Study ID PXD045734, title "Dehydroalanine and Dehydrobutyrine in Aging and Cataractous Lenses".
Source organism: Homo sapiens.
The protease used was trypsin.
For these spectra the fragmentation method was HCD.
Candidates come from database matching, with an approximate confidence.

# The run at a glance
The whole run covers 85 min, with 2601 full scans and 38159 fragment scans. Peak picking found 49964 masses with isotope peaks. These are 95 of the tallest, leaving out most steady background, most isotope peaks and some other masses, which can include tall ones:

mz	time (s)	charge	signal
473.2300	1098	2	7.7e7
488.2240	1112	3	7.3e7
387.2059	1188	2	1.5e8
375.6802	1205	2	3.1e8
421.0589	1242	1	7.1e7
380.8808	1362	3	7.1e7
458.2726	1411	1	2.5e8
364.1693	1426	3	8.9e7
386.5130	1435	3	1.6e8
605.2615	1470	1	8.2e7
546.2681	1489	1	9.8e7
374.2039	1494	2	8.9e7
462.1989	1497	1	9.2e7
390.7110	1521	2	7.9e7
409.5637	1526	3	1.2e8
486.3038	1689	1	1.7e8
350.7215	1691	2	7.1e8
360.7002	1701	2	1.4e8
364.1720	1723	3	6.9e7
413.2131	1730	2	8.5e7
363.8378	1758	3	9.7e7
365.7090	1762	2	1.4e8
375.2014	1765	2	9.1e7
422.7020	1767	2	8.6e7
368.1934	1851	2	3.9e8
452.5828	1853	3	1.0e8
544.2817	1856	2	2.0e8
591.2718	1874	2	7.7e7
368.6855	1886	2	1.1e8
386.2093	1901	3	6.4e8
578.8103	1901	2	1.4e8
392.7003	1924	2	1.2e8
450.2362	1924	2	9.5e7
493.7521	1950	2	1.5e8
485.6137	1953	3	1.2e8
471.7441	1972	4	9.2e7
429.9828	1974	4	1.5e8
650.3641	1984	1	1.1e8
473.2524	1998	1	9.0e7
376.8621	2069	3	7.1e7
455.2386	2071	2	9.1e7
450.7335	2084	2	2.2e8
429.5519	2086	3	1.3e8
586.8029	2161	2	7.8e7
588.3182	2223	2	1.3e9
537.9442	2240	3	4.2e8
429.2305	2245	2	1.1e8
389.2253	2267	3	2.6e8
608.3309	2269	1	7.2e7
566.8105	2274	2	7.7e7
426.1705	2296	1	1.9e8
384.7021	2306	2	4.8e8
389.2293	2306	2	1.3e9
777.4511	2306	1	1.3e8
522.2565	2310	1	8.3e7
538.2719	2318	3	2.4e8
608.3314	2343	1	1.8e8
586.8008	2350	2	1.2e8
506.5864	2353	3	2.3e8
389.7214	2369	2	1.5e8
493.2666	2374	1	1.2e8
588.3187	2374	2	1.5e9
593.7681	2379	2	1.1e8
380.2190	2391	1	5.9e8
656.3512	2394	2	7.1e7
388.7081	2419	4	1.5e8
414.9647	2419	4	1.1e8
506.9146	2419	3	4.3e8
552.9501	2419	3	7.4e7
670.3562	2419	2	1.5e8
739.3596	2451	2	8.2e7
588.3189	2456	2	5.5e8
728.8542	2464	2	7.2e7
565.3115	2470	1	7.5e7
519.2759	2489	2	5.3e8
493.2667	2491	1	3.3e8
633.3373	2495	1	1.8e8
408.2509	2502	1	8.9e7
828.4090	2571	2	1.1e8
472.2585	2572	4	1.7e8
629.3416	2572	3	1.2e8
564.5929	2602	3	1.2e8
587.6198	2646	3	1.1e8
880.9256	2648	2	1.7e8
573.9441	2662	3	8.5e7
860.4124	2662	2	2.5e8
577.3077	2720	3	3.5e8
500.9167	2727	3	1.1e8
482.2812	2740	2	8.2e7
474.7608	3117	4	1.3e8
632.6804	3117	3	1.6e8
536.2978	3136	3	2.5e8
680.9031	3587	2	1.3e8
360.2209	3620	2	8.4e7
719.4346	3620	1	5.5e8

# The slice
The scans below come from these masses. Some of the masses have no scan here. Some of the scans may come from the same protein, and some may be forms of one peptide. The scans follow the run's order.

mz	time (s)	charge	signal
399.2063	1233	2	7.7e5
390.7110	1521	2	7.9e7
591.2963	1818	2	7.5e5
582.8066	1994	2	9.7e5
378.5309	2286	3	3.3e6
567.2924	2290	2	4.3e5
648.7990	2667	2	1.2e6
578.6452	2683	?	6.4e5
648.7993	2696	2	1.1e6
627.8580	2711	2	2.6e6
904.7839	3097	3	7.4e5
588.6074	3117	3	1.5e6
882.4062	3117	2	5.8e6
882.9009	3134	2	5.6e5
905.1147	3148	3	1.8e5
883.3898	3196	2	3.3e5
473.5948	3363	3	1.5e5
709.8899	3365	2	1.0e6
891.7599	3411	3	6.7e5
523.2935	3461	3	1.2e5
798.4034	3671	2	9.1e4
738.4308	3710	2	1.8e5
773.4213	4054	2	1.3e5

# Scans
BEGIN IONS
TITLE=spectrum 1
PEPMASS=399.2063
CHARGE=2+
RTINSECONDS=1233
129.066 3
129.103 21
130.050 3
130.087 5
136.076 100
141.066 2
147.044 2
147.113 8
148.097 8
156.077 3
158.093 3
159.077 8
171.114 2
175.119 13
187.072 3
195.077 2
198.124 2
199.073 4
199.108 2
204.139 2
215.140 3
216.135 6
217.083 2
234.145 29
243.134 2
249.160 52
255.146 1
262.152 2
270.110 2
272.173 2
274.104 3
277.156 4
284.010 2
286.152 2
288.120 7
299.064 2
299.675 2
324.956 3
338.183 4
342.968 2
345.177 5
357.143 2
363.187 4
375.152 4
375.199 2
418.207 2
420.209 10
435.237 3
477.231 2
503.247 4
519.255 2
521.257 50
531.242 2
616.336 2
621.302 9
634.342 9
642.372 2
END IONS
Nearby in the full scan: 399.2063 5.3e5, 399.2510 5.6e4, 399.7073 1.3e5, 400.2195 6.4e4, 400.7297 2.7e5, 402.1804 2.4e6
Peaks accounted for: [(147.113, "y1"), (234.145, "y2"), (363.187, "y3"), (420.209, "y4"), (521.257, "y5"), (634.342, "y6"), (277.156, "b2"), (129.103, "y1-H2O"), (130.087, "y1-NH3"), (216.135, "y2-H2O"), (345.177, "y3-H2O"), (503.247, "y5-H2O"), (616.336, "y6-H2O"), (249.160, "a2"), (141.066, "int TG-H2O"), (159.077, "int TG"), (187.072, "int GE"), (199.073, "int ES-H2O"), (215.140, "int IT"), (217.083, "int ES"), (270.110, "int TGE-H2O"), (274.104, "int GES"), (288.120, "int TGE"), (375.152, "int TGES"), (136.076, "imm(Y)")]
Call: YITGESK
Confidence: high
Next best: none close
From: Heat shock protein HSP 90-beta (HSP90AB1, P08238) (or a close relative)

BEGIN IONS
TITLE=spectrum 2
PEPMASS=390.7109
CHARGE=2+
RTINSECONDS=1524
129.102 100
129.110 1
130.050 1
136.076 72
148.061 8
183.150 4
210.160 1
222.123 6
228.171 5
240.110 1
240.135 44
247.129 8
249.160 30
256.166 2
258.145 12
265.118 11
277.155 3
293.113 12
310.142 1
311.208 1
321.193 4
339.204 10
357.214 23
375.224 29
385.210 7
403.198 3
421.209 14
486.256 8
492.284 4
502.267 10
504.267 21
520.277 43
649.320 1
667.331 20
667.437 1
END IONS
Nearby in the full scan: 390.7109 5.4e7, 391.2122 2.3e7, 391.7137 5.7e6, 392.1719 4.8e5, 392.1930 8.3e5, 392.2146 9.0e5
Peaks accounted for: none made
Call: none found

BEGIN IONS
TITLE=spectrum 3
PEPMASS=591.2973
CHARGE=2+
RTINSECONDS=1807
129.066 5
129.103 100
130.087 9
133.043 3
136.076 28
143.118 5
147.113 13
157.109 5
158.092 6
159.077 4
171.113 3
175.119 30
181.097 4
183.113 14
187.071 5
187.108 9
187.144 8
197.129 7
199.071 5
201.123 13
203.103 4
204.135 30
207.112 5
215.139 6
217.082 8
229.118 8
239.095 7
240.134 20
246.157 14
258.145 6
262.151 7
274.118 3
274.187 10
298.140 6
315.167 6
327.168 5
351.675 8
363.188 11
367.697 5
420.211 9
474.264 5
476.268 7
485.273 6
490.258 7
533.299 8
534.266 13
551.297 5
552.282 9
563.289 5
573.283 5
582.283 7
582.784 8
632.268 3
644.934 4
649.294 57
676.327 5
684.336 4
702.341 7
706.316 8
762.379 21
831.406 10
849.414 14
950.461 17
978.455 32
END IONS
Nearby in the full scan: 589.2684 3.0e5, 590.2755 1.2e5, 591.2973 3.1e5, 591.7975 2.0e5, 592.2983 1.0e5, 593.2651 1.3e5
Peaks accounted for: [(147.113, "y1"), (420.211, "y3"), (533.299, "y4"), (534.266, "b4"), (649.294, "b5"), (762.379, "b6"), (849.414, "b7"), (129.103, "y1-H2O"), (130.087, "y1-NH3"), (315.167, "y2-H2O"), (258.145, "y4-H2O++"), (632.268, "b5-NH3"), (831.406, "b7-H2O"), (582.283, "prec-H2O++"), (582.784, "prec-NH3++")]
Call: RTFEDISE[Carbamidomethyl]K
Confidence: medium
Next best: RTFEDISEK[Carbamidomethyl] - very low
Localization is not certain.
From: Glutathione synthetase (GSS, P48637), if the peptide is right

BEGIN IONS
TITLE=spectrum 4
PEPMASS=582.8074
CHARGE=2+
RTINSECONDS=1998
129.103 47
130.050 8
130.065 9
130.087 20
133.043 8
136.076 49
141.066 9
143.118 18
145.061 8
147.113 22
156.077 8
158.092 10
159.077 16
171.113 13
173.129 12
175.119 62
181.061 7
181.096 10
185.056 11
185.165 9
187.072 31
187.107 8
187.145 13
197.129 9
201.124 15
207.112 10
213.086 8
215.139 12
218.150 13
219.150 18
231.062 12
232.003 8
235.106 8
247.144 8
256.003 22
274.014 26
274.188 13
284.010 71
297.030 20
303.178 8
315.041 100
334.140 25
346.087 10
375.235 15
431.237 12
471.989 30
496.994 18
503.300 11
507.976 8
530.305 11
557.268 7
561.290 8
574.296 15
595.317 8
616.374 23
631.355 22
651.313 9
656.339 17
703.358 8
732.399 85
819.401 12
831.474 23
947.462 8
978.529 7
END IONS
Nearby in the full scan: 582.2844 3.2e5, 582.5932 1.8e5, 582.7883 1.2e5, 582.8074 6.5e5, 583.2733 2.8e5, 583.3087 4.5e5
Peaks accounted for: [(175.119, "y1"), (303.178, "y2"), (431.237, "y3"), (530.305, "y4"), (631.355, "y5"), (732.399, "y6"), (831.474, "y7"), (978.529, "y8"), (187.072, "b2"), (334.140, "b3"), (158.092, "y1-NH3"), (159.077, "a2"), (574.296, "prec-NH3++")]
Call: GEFVTTVQQR
Confidence: high
Next best: none close
From: Malate dehydrogenase, cytoplasmic (MDH1, P40925)

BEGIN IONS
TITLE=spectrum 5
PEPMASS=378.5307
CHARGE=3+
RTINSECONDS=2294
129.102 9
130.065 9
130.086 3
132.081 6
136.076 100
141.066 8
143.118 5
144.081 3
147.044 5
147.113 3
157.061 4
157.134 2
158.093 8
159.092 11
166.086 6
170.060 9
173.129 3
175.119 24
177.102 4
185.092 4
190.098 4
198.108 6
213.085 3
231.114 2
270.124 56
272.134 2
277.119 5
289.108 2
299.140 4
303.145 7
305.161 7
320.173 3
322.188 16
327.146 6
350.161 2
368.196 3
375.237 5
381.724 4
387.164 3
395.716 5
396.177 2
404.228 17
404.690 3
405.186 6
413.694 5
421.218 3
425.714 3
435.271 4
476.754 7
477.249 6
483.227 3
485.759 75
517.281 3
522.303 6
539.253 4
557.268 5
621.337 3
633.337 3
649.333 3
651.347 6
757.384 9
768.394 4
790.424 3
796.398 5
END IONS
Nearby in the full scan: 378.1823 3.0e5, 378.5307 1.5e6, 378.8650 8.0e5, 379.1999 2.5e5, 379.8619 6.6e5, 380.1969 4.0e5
Peaks accounted for: [(175.119, "y1"), (322.188, "y2"), (435.271, "y3"), (485.759, "y7++"), (320.173, "b2"), (350.161, "b5++"), (158.093, "y1-NH3"), (305.161, "y2-NH3"), (796.398, "y6-H2O"), (476.754, "y7-H2O++"), (477.249, "y7-NH3++"), (303.145, "b2-NH3"), (421.218, "a3"), (136.076, "imm(Y)")]
Call: YRQ[Deamidated]SYIFR
Confidence: fairly high
Next best: none close
From: Protein LEKR1 (LEKR1, Q6ZMV7)

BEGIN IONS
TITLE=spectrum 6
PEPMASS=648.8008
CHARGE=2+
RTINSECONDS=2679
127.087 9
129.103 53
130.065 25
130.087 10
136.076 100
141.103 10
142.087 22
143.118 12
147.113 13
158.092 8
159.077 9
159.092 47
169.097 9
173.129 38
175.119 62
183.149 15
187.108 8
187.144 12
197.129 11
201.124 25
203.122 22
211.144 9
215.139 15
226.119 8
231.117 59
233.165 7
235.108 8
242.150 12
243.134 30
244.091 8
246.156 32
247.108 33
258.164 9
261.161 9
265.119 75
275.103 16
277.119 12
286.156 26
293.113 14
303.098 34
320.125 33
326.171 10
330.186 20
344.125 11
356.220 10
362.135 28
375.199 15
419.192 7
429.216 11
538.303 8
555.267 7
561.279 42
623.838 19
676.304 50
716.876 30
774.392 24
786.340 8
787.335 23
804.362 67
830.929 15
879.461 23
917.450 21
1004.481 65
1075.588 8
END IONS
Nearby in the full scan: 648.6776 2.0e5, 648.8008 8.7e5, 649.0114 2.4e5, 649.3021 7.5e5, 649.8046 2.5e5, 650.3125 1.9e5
Peaks accounted for: [(175.119, "y1"), (246.156, "y2"), (375.199, "y3"), (561.279, "y4"), (676.304, "y5"), (804.362, "y6"), (917.450, "y7"), (1004.481, "y8"), (293.113, "b2"), (158.092, "y1-NH3"), (787.335, "y6-NH3"), (275.103, "b2-H2O"), (362.135, "b3-H2O"), (265.119, "a2"), (173.129, "int SL-CO"), (201.124, "int SL"), (242.150, "int LQ"), (244.091, "int QN[Deamidated]"), (136.076, "imm(Y)"), (159.092, "imm(W)")]
Call: Q[Deamidated]YSLQN[Deamidated]WEAR
Confidence: high
Next best: none close
From: Glutathione synthetase (GSS, P48637)

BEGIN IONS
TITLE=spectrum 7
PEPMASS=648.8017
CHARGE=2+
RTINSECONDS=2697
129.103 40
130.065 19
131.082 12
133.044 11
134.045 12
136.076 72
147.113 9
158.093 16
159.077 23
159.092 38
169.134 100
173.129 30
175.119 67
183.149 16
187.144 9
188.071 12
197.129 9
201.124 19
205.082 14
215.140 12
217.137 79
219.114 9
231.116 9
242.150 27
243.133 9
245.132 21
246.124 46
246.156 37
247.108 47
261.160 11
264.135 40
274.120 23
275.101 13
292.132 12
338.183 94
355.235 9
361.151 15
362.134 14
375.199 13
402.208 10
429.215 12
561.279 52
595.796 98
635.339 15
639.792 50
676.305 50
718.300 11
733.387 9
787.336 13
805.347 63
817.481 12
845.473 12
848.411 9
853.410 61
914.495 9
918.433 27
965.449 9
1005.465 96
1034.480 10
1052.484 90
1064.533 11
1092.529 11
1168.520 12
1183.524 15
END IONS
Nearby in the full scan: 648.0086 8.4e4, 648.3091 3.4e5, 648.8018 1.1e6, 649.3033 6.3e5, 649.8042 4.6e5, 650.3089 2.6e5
Same precursor as scan 6 and at about the same time. A modification may sit on another residue here, which would move the fragments between the two sites. Recurring here: scan 6's y1, y2, y3, y4 and y5.
Peaks accounted for: [(175.119, "y1"), (246.156, "y2"), (375.199, "y3"), (561.279, "y4"), (676.305, "y5"), (805.347, "y6"), (918.433, "y7"), (1005.465, "y8"), (1168.520, "y9"), (292.132, "b2"), (158.093, "y1-NH3"), (787.336, "y6-H2O"), (274.120, "b2-H2O"), (275.101, "b2-NH3"), (361.151, "b3-H2O"), (362.134, "b3-NH3"), (718.300, "b6-H2O"), (264.135, "a2"), (639.792, "prec-H2O++"), (173.129, "int SL-CO"), (201.124, "int SL"), (215.140, "int LQ[Deamidated]-CO"), (243.133, "int LQ[Deamidated]"), (136.076, "imm(Y)"), (159.092, "imm(W)")]
Call: QYSLQ[Deamidated]N[Deamidated]WEAR
Confidence: high
Next best: none close
From: Glutathione synthetase (GSS, P48637)

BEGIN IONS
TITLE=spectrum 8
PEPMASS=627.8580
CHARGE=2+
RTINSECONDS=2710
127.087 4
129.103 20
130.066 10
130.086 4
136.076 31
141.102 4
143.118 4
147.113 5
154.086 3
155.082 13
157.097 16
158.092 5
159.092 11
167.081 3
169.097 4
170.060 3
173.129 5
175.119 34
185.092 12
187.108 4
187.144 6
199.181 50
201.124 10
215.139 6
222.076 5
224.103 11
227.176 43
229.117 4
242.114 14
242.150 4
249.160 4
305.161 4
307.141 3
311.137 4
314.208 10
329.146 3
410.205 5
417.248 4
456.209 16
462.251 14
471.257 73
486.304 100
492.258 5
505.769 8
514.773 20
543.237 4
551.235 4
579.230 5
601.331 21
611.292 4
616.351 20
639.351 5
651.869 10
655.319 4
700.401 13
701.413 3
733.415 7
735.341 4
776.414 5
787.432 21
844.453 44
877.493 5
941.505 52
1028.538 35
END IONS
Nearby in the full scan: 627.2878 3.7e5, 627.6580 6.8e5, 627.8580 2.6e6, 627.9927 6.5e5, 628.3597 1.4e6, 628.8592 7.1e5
Peaks accounted for: [(175.119, "y1"), (486.304, "y4"), (601.331, "y5"), (700.401, "y6"), (787.432, "y7"), (844.453, "y8"), (941.505, "y9"), (471.257, "y9++"), (1028.538, "y10"), (514.773, "y10++"), (227.176, "b2"), (314.208, "b3"), (158.092, "y1-NH3"), (462.251, "y9-H2O++"), (505.769, "y10-H2O++"), (199.181, "a2"), (127.087, "int PG-CO"), (155.082, "int PG"), (157.097, "int SP-CO"), (167.081, "int SP-H2O"), (169.097, "int SV-H2O"), (173.129, "int LS-CO"), (185.092, "int SP"), (187.108, "int SV"), (187.144, "int LT-CO"), (201.124, "int LS"), (215.139, "int LT"), (224.103, "int SPG-H2O"), (242.114, "int SPG"), (329.146, "int SPGS"), (456.209, "int PGSVD")]
Call: LLSPGSVDPLTR
Confidence: high
Next best: none close
From: Serpin B6 (SERPINB6, P35237)

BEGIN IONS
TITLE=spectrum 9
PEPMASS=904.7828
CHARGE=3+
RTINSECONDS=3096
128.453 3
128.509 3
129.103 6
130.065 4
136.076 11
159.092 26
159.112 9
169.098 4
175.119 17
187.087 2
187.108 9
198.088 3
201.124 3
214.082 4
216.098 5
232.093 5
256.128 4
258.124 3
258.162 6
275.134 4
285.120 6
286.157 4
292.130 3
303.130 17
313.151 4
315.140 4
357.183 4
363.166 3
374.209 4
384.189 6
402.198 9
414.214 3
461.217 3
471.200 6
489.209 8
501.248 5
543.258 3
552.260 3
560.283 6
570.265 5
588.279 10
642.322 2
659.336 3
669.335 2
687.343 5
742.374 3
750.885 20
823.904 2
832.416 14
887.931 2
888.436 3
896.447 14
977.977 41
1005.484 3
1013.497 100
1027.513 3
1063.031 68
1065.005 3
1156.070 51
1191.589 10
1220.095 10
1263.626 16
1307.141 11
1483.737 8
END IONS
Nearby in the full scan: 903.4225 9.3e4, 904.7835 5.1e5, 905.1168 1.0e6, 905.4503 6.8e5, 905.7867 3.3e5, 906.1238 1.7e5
Peaks accounted for: [(175.119, "y1"), (1027.513, "y8"), (750.885, "y12++"), (832.416, "y13++"), (896.447, "y14++"), (977.977, "y15++"), (1013.497, "y16++"), (1063.031, "y17++"), (1156.070, "y18++"), (1191.589, "y19++"), (1220.095, "y20++"), (1263.626, "y21++"), (1307.141, "y22++"), (187.108, "b2"), (402.198, "b5"), (588.279, "b6"), (687.343, "b7"), (1483.737, "y12-NH3"), (742.374, "y12-NH3++"), (823.904, "y13-NH3++"), (887.931, "y14-NH3++"), (169.098, "b2-H2O"), (256.128, "b3-H2O"), (313.151, "b4-H2O"), (384.189, "b5-H2O"), (570.265, "b6-H2O"), (669.335, "b7-H2O"), (159.112, "a2"), (560.283, "a6"), (198.088, "int SGA-H2O"), (214.082, "int SSG-H2O"), (216.098, "int SGA"), (232.093, "int SSG"), (258.124, "int AW"), (258.162, "int WV-CO"), (286.157, "int WV"), (292.130, "int YQ"), (303.130, "int SSGA"), (363.166, "int AYQ"), (414.214, "int GAWV"), (136.076, "imm(Y)"), (159.092, "imm(W)"), (888.436, "y14-NH3++ M+1")]
Call: VSSGAWVAYQYPGYRGYQYVLER
Confidence: high
Next best: none close
From: Beta-crystallin A2 (CRYBA2, P53672)

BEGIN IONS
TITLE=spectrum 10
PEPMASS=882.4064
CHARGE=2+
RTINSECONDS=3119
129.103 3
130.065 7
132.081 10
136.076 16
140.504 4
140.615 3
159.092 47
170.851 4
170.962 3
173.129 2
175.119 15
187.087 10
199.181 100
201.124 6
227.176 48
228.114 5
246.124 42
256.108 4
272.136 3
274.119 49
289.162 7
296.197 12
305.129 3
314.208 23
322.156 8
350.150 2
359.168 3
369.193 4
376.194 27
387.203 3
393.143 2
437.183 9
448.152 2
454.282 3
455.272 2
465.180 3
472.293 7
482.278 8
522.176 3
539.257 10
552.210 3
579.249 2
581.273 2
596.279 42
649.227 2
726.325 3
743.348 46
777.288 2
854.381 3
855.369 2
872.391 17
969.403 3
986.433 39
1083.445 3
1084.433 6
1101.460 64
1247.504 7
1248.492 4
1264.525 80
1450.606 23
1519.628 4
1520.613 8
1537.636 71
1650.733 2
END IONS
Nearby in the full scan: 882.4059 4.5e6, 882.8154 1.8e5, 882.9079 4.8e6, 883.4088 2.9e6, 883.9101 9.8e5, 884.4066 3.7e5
Peaks accounted for: [(175.119, "y1"), (289.162, "y2"), (376.194, "y3"), (539.257, "y4"), (596.279, "y5"), (743.348, "y6"), (872.391, "y7"), (986.433, "y8"), (1101.460, "y9"), (1264.525, "y10"), (1450.606, "y11"), (1537.636, "y12"), (1650.733, "y13"), (227.176, "b2"), (314.208, "b3"), (272.136, "y2-NH3"), (359.168, "y3-NH3"), (579.249, "y5-NH3"), (726.325, "y6-NH3"), (854.381, "y7-H2O"), (855.369, "y7-NH3"), (969.403, "y8-NH3"), (1083.445, "y9-H2O"), (1084.433, "y9-NH3"), (1247.504, "y10-NH3"), (1519.628, "y12-H2O"), (1520.613, "y12-NH3"), (296.197, "b3-H2O"), (482.278, "b4-H2O"), (199.181, "a2"), (173.129, "int IS-CO"), (201.124, "int IS"), (246.124, "int SW-CO"), (256.108, "int SW-H2O"), (274.119, "int SW"), (322.156, "int WY-CO"), (350.150, "int WY"), (369.193, "int ISW-H2O"), (387.203, "int ISW"), (393.143, "int YDN"), (437.183, "int SWY"), (465.180, "int WYD"), (552.210, "int SWYD"), (136.076, "imm(Y)"), (159.092, "imm(W)")]
Call: LISWYDNEFGYSNR
Confidence: high
Next best: none close
From: Glyceraldehyde-3-phosphate dehydrogenase (GAPDH, P04406)

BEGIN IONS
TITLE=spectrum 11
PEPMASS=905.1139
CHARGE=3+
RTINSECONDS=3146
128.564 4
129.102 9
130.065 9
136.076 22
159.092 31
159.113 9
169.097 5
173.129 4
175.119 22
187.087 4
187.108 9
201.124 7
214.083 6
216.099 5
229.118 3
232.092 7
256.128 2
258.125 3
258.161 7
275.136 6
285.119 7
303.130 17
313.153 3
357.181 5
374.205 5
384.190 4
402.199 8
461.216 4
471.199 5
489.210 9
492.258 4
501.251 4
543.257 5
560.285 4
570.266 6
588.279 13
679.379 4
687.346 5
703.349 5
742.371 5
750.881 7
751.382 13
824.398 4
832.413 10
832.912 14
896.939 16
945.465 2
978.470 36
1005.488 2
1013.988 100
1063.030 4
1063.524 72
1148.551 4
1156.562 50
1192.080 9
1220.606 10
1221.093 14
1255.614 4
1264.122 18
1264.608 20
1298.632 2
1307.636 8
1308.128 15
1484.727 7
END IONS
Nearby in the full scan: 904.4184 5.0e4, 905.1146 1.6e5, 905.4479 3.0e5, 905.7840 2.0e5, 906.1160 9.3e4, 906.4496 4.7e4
Against scan 9, the neutral mass is about 0.99 Da heavier. The peaks in common include that scan's b2, b5, b6, b7 and y1. Shifted by that mass, divided by the ion's charge: scan 9's y12++ to 751.382, y13++ to 832.912, y14++ to 896.939, y15++ to 978.470, y16++ to 1013.988.
Peaks accounted for: [(175.119, "y1"), (679.379, "y5"), (751.382, "y12++"), (832.912, "y13++"), (896.939, "y14++"), (978.470, "y15++"), (1013.988, "y16++"), (1063.524, "y17++"), (1156.562, "y18++"), (1192.080, "y19++"), (1307.636, "y22++"), (187.108, "b2"), (402.199, "b5"), (588.279, "b6"), (687.346, "b7"), (1484.727, "y12-NH3"), (742.371, "y12-H2O++"), (824.398, "y13-NH3++"), (1298.632, "y22-H2O++"), (169.097, "b2-H2O"), (256.128, "b3-H2O"), (313.153, "b4-H2O"), (384.190, "b5-H2O"), (570.266, "b6-H2O"), (159.113, "a2"), (374.205, "a5"), (560.285, "a6"), (214.083, "int SSG-H2O"), (216.099, "int SGA"), (232.092, "int SSG"), (258.125, "int AW"), (303.130, "int SSGA"), (136.076, "imm(Y)"), (159.092, "imm(W)"), (1308.128, "y22++ M+1")]
Call: VSSGAWVAYQYPGYRGYQ[Deamidated]YVLER
Confidence: fairly high
Next best: none close
From: Beta-crystallin A2 (CRYBA2, P53672)

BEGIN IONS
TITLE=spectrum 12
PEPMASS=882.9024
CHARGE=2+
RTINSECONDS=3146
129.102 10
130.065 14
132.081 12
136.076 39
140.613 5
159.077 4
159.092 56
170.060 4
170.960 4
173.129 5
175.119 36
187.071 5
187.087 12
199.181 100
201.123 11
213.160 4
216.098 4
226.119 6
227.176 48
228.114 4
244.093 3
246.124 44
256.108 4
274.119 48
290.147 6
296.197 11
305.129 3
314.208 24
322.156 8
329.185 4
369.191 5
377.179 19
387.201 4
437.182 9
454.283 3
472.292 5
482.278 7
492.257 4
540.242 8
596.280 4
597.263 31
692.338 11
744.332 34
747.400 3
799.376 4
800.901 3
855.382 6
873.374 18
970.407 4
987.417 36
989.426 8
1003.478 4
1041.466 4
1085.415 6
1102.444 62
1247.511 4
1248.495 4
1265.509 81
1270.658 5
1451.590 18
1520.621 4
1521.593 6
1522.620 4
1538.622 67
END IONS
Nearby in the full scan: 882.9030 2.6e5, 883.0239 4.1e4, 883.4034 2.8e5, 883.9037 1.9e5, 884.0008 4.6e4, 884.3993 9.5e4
Compared with scan 10, this peptide measures about 0.99 Da heavier. The peaks in common include that scan's b2, b3 and y1. Shifted by that mass: scan 10's y2 to 290.147, y3 to 377.179, y4 to 540.242, y5 to 597.263, y6 to 744.332.
Peaks accounted for: [(175.119, "y1"), (290.147, "y2"), (377.179, "y3"), (540.242, "y4"), (597.263, "y5"), (744.332, "y6"), (873.374, "y7"), (987.417, "y8"), (1102.444, "y9"), (1265.509, "y10"), (1451.590, "y11"), (1538.622, "y12"), (227.176, "b2"), (314.208, "b3"), (1085.415, "y9-NH3"), (1520.621, "y12-H2O"), (1521.593, "y12-NH3"), (296.197, "b3-H2O"), (482.278, "b4-H2O"), (199.181, "a2"), (173.129, "int IS-CO"), (201.123, "int IS"), (216.098, "int NE-CO"), (244.093, "int NE"), (246.124, "int SW-CO"), (256.108, "int SW-H2O"), (274.119, "int SW"), (369.191, "int ISW-H2O"), (387.201, "int ISW"), (437.182, "int SWY"), (136.076, "imm(Y)"), (159.092, "imm(W)")]
Call: LISWYDNEFGYSN[Deamidated]R
Confidence: high
Next best: none close
From: Glyceraldehyde-3-phosphate dehydrogenase (GAPDH, P04406)

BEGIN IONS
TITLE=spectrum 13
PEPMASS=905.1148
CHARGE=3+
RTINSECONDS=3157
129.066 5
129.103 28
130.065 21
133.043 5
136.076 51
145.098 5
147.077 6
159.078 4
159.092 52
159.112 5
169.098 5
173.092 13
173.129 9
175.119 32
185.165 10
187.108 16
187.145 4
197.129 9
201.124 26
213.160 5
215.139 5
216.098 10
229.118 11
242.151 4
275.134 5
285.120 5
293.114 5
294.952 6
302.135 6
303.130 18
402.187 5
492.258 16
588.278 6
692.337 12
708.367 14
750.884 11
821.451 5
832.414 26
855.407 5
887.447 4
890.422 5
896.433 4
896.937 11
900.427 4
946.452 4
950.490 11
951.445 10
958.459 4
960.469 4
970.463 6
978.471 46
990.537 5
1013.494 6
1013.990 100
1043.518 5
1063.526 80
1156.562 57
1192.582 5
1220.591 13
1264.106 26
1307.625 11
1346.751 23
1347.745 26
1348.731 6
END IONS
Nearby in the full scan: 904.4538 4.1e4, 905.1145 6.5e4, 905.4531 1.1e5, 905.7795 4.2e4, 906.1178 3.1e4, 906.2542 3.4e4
Same precursor as scan 11 and at about the same time. A modification may sit on another residue here, which would move the fragments between the two sites. The peaks in common include that scan's b6, y1, y14++, y15++, y16++, y17++, y18++ and y22++.
Peaks accounted for: [(175.119, "y1"), (750.884, "y12++"), (832.414, "y13++"), (896.937, "y14++"), (978.471, "y15++"), (1013.990, "y16++"), (1063.526, "y17++"), (1156.562, "y18++"), (1220.591, "y20++"), (1264.106, "y21++"), (1307.625, "y22++"), (187.108, "b2"), (588.278, "b6"), (169.098, "b2-H2O"), (159.112, "a2"), (129.066, "int GA"), (185.165, "int VL-CO"), (213.160, "int VL"), (216.098, "int SGA"), (293.114, "int YQ[Deamidated]"), (303.130, "int SSGA"), (136.076, "imm(Y)"), (159.092, "imm(W)")]
Call: VSSGAWVAYQ[Deamidated]YPGYRGYQYVLER
Confidence: high
Next best: none close
From: Beta-crystallin A2 (CRYBA2, P53672)

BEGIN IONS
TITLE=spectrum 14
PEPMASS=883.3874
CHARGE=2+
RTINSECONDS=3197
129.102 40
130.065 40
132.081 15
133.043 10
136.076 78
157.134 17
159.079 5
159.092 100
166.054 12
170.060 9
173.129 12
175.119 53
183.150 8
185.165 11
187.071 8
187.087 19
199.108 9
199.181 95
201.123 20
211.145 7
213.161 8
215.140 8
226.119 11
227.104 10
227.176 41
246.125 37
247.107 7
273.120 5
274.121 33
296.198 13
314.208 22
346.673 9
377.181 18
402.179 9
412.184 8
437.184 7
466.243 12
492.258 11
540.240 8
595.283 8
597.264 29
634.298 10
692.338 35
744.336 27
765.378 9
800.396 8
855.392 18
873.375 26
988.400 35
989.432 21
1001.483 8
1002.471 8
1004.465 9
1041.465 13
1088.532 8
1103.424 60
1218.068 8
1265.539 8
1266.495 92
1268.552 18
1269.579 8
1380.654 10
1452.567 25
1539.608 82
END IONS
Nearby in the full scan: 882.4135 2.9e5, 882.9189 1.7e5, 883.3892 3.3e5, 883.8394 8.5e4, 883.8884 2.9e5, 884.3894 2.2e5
Relative to scan 12, this peptide measures about 0.97 Da heavier. Recurring here: that scan's b2, b3, y1, y3, y4, y5, y6 and y7. Moved by the same mass: scan 12's y8 to 988.400, y9 to 1103.424, y10 to 1266.495, y11 to 1452.567, y12 to 1539.608.
Peaks accounted for: [(175.119, "y1"), (377.181, "y3"), (540.240, "y4"), (597.264, "y5"), (744.336, "y6"), (873.375, "y7"), (437.184, "y7++"), (988.400, "y8"), (1103.424, "y9"), (1266.495, "y10"), (1452.567, "y11"), (1539.608, "y12"), (227.176, "b2"), (314.208, "b3"), (273.120, "y2-NH3"), (296.198, "b3-H2O"), (199.181, "a2"), (173.129, "int IS-CO"), (201.123, "int IS"), (246.125, "int SW-CO"), (274.121, "int SW"), (136.076, "imm(Y)"), (159.092, "imm(W)")]
Call: LISWYDN[Deamidated]EFGYSN[Deamidated]R
Confidence: high
Next best: none close
From: Glyceraldehyde-3-phosphate dehydrogenase (GAPDH, P04406)

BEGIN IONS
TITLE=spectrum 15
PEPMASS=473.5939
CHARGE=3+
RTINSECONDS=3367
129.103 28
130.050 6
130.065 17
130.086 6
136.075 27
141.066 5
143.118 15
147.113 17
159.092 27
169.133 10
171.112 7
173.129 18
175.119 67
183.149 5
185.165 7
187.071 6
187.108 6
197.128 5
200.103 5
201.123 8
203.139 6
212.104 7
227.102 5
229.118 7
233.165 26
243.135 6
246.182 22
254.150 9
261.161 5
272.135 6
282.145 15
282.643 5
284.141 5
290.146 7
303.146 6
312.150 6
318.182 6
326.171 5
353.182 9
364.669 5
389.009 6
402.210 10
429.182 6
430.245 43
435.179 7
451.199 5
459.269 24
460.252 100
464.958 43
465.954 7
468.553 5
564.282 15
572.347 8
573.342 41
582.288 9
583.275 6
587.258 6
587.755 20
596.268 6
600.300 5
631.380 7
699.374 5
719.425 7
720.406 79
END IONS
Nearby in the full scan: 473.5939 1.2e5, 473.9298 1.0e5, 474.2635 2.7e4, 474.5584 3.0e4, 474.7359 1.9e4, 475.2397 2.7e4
Peaks accounted for: [(175.119, "y1"), (290.146, "y2"), (460.252, "y4"), (573.342, "y5"), (720.406, "y6"), (187.071, "b2"), (600.300, "b6"), (699.374, "b7"), (272.135, "y2-H2O"), (282.145, "b3-H2O"), (353.182, "b4-H2O"), (582.288, "b6-H2O"), (583.275, "b6-NH3"), (318.182, "int FLG")]
Call: EGIAQTVFLGLN[Deamidated]R
Confidence: high
Next best: none close
From: Glutathione synthetase (GSS, P48637)

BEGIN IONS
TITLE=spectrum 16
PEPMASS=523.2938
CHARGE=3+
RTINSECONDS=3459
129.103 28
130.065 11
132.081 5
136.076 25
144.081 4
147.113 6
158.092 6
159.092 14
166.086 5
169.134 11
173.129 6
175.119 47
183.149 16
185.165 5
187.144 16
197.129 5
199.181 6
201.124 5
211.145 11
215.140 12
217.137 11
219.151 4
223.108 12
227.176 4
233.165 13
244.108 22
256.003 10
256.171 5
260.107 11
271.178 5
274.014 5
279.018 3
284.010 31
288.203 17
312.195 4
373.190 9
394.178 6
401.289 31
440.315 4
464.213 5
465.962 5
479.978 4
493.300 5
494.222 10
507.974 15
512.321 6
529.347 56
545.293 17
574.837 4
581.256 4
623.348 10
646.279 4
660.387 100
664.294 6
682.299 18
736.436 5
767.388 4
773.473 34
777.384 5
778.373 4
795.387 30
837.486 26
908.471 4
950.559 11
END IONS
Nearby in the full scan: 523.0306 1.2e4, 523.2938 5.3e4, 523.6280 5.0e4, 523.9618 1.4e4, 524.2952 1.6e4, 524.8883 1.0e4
Peaks accounted for: [(175.119, "y1"), (288.203, "y2"), (401.289, "y3"), (529.347, "y4"), (660.387, "y5"), (773.473, "y6"), (494.222, "b4"), (581.256, "b5"), (682.299, "b6"), (795.387, "b7"), (908.471, "b8"), (158.092, "y1-NH3"), (271.178, "y2-NH3"), (512.321, "y4-NH3"), (664.294, "b6-H2O"), (777.384, "b7-H2O"), (778.373, "b7-NH3"), (223.108, "a2"), (187.144, "int TL-CO"), (197.129, "int TL-H2O"), (199.181, "int LI-CO"), (215.140, "int TL"), (227.176, "int LI"), (260.107, "int MQ"), (373.190, "int IMQ"), (136.076, "imm(Y)")]
Call: SYKDSTLIMQLLR
Confidence: high
Next best: none close
From: 14-3-3 protein zeta/delta (YWHAZ, P63104) (or a close relative)

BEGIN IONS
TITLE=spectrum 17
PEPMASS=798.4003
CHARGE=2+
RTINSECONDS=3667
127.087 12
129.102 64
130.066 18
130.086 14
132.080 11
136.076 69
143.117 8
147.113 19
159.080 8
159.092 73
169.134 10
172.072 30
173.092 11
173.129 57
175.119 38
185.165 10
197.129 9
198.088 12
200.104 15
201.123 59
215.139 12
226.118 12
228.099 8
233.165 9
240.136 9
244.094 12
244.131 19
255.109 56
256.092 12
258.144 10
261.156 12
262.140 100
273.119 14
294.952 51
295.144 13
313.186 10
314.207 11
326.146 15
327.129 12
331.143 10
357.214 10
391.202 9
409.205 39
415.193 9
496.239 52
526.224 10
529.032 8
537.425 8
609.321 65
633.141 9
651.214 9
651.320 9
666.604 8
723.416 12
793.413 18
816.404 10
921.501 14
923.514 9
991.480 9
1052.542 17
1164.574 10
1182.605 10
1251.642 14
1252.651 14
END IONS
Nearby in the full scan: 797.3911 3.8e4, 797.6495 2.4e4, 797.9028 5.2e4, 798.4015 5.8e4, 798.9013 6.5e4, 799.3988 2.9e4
Peaks accounted for: [(147.113, "y1"), (262.140, "y2"), (409.205, "y3"), (496.239, "y4"), (609.321, "y5"), (921.501, "y8"), (1052.542, "y9"), (1251.642, "y11"), (172.072, "b2"), (273.119, "b3"), (415.193, "b5"), (129.102, "y1-H2O"), (130.086, "y1-NH3"), (244.131, "y2-H2O"), (255.109, "b3-H2O"), (256.092, "b3-NH3"), (326.146, "b4-H2O"), (327.129, "b4-NH3"), (526.224, "b6-NH3"), (313.186, "int AQI"), (314.207, "int ILS"), (331.143, "int AQM"), (1252.651, "y11 M+1")]
Call: GNTAAQMAQILSFN[Deamidated]K selected as M+1
Confidence: fairly high
Next best: none close
From: Serpin B6 (SERPINB6, P35237)

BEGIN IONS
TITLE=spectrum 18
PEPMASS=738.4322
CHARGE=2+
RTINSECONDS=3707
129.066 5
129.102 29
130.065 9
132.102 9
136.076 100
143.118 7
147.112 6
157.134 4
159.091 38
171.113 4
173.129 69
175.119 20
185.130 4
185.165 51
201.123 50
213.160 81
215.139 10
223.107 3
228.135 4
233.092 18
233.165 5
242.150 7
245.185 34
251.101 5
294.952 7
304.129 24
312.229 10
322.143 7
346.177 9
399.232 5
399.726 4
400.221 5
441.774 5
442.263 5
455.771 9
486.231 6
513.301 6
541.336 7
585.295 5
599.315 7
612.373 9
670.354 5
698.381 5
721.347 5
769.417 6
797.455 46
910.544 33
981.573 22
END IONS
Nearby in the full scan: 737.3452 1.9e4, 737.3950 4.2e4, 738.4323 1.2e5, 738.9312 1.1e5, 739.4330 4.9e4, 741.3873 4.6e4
Peaks accounted for: [(132.102, "y1"), (245.185, "y2"), (213.160, "b2"), (312.229, "b3"), (541.336, "b6"), (612.373, "b7"), (797.455, "b9"), (910.544, "b10"), (981.573, "b11"), (185.165, "a2"), (129.066, "int GA"), (157.134, "int IA-CO"), (173.129, "int VT-CO"), (185.130, "int IA"), (201.123, "int VT"), (223.107, "int YS-CO"), (233.092, "int YS-H2O"), (242.150, "int QI"), (251.101, "int YS"), (304.129, "int AYS-H2O"), (322.143, "int AYS"), (136.076, "imm(Y)")]
Call: VLVTGAAGQIAYSLL
Confidence: high
Next best: none close
From: Malate dehydrogenase, cytoplasmic (MDH1, P40925)

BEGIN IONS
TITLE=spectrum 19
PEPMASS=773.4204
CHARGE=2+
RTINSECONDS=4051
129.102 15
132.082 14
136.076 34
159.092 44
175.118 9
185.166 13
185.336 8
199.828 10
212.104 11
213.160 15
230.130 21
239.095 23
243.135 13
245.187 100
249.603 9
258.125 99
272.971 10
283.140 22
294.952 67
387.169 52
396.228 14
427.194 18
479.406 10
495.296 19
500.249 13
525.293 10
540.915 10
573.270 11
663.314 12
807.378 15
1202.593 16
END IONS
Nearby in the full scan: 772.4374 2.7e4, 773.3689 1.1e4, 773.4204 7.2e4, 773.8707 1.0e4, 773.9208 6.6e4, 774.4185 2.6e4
Peaks accounted for: [(245.187, "y2"), (258.125, "b2"), (387.169, "b3"), (500.249, "b4"), (663.314, "b5"), (807.378, "b7"), (1202.593, "b11"), (230.130, "a2"), (185.166, "int LV-CO"), (212.104, "int PN"), (213.160, "int LV"), (243.135, "int EL"), (283.140, "int PNA"), (396.228, "int PNAL"), (495.296, "int PNALV"), (136.076, "imm(Y)"), (159.092, "imm(W)")]
Call: AWELYGSPNALVLL
Confidence: high
Next best: none close
From: Glutathione synthetase (GSS, P48637)

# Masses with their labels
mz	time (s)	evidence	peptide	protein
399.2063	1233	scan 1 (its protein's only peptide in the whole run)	YITGESK	HSP90AB1 (or a close relative) (rests on one peptide)
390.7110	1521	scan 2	unlabelled	-
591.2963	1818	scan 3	RTFEDISE[Carbamidomethyl]K (uncertain)	GSS, if the peptide is right
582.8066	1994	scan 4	GEFVTTVQQR	MDH1
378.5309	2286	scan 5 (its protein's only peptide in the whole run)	YRQ[Deamidated]SYIFR	LEKR1 (rests on one peptide)
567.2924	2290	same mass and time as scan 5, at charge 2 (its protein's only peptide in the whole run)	YRQ[Deamidated]SYIFR	LEKR1 (rests on one peptide)
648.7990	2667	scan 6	Q[Deamidated]YSLQN[Deamidated]WEAR	GSS
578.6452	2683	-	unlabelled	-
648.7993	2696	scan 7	QYSLQ[Deamidated]N[Deamidated]WEAR	GSS
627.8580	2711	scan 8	LLSPGSVDPLTR	SERPINB6
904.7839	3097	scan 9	VSSGAWVAYQYPGYRGYQYVLER	CRYBA2
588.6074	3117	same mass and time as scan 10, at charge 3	LISWYDNEFGYSNR	GAPDH
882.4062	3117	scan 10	LISWYDNEFGYSNR	GAPDH
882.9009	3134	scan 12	LISWYDNEFGYSN[Deamidated]R	GAPDH
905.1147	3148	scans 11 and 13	VSSGAWVAYQ[Deamidated]YPGYRGYQYVLER	CRYBA2
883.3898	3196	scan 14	LISWYDN[Deamidated]EFGYSN[Deamidated]R	GAPDH
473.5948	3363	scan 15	EGIAQTVFLGLN[Deamidated]R	GSS
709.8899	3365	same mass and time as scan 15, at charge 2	EGIAQTVFLGLN[Deamidated]R	GSS
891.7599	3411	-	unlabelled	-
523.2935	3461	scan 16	SYKDSTLIMQLLR	YWHAZ (or a close relative)
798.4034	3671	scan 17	GNTAAQMAQILSFN[Deamidated]K selected as M+1	SERPINB6
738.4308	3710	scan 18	VLVTGAAGQIAYSLL	MDH1
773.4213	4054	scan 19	AWELYGSPNALVLL	GSS

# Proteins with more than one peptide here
- Scans 4 and 18: 2 peptides of Malate dehydrogenase, cytoplasmic (MDH1, P40925). These scans cover residues 7-21 and 221-230 of its 334 residues.
- Scans 6, 7, 15 and 19: 3 peptides of Glutathione synthetase (GSS, P48637). These scans cover residues 113-125, 195-208 and 274-283 of its 474 residues. Scan 3 may belong here too.
- Scans 8 and 17: 2 peptides of Serpin B6 (SERPINB6, P35237). These scans cover residues 47-61 and 149-160 of its 376 residues.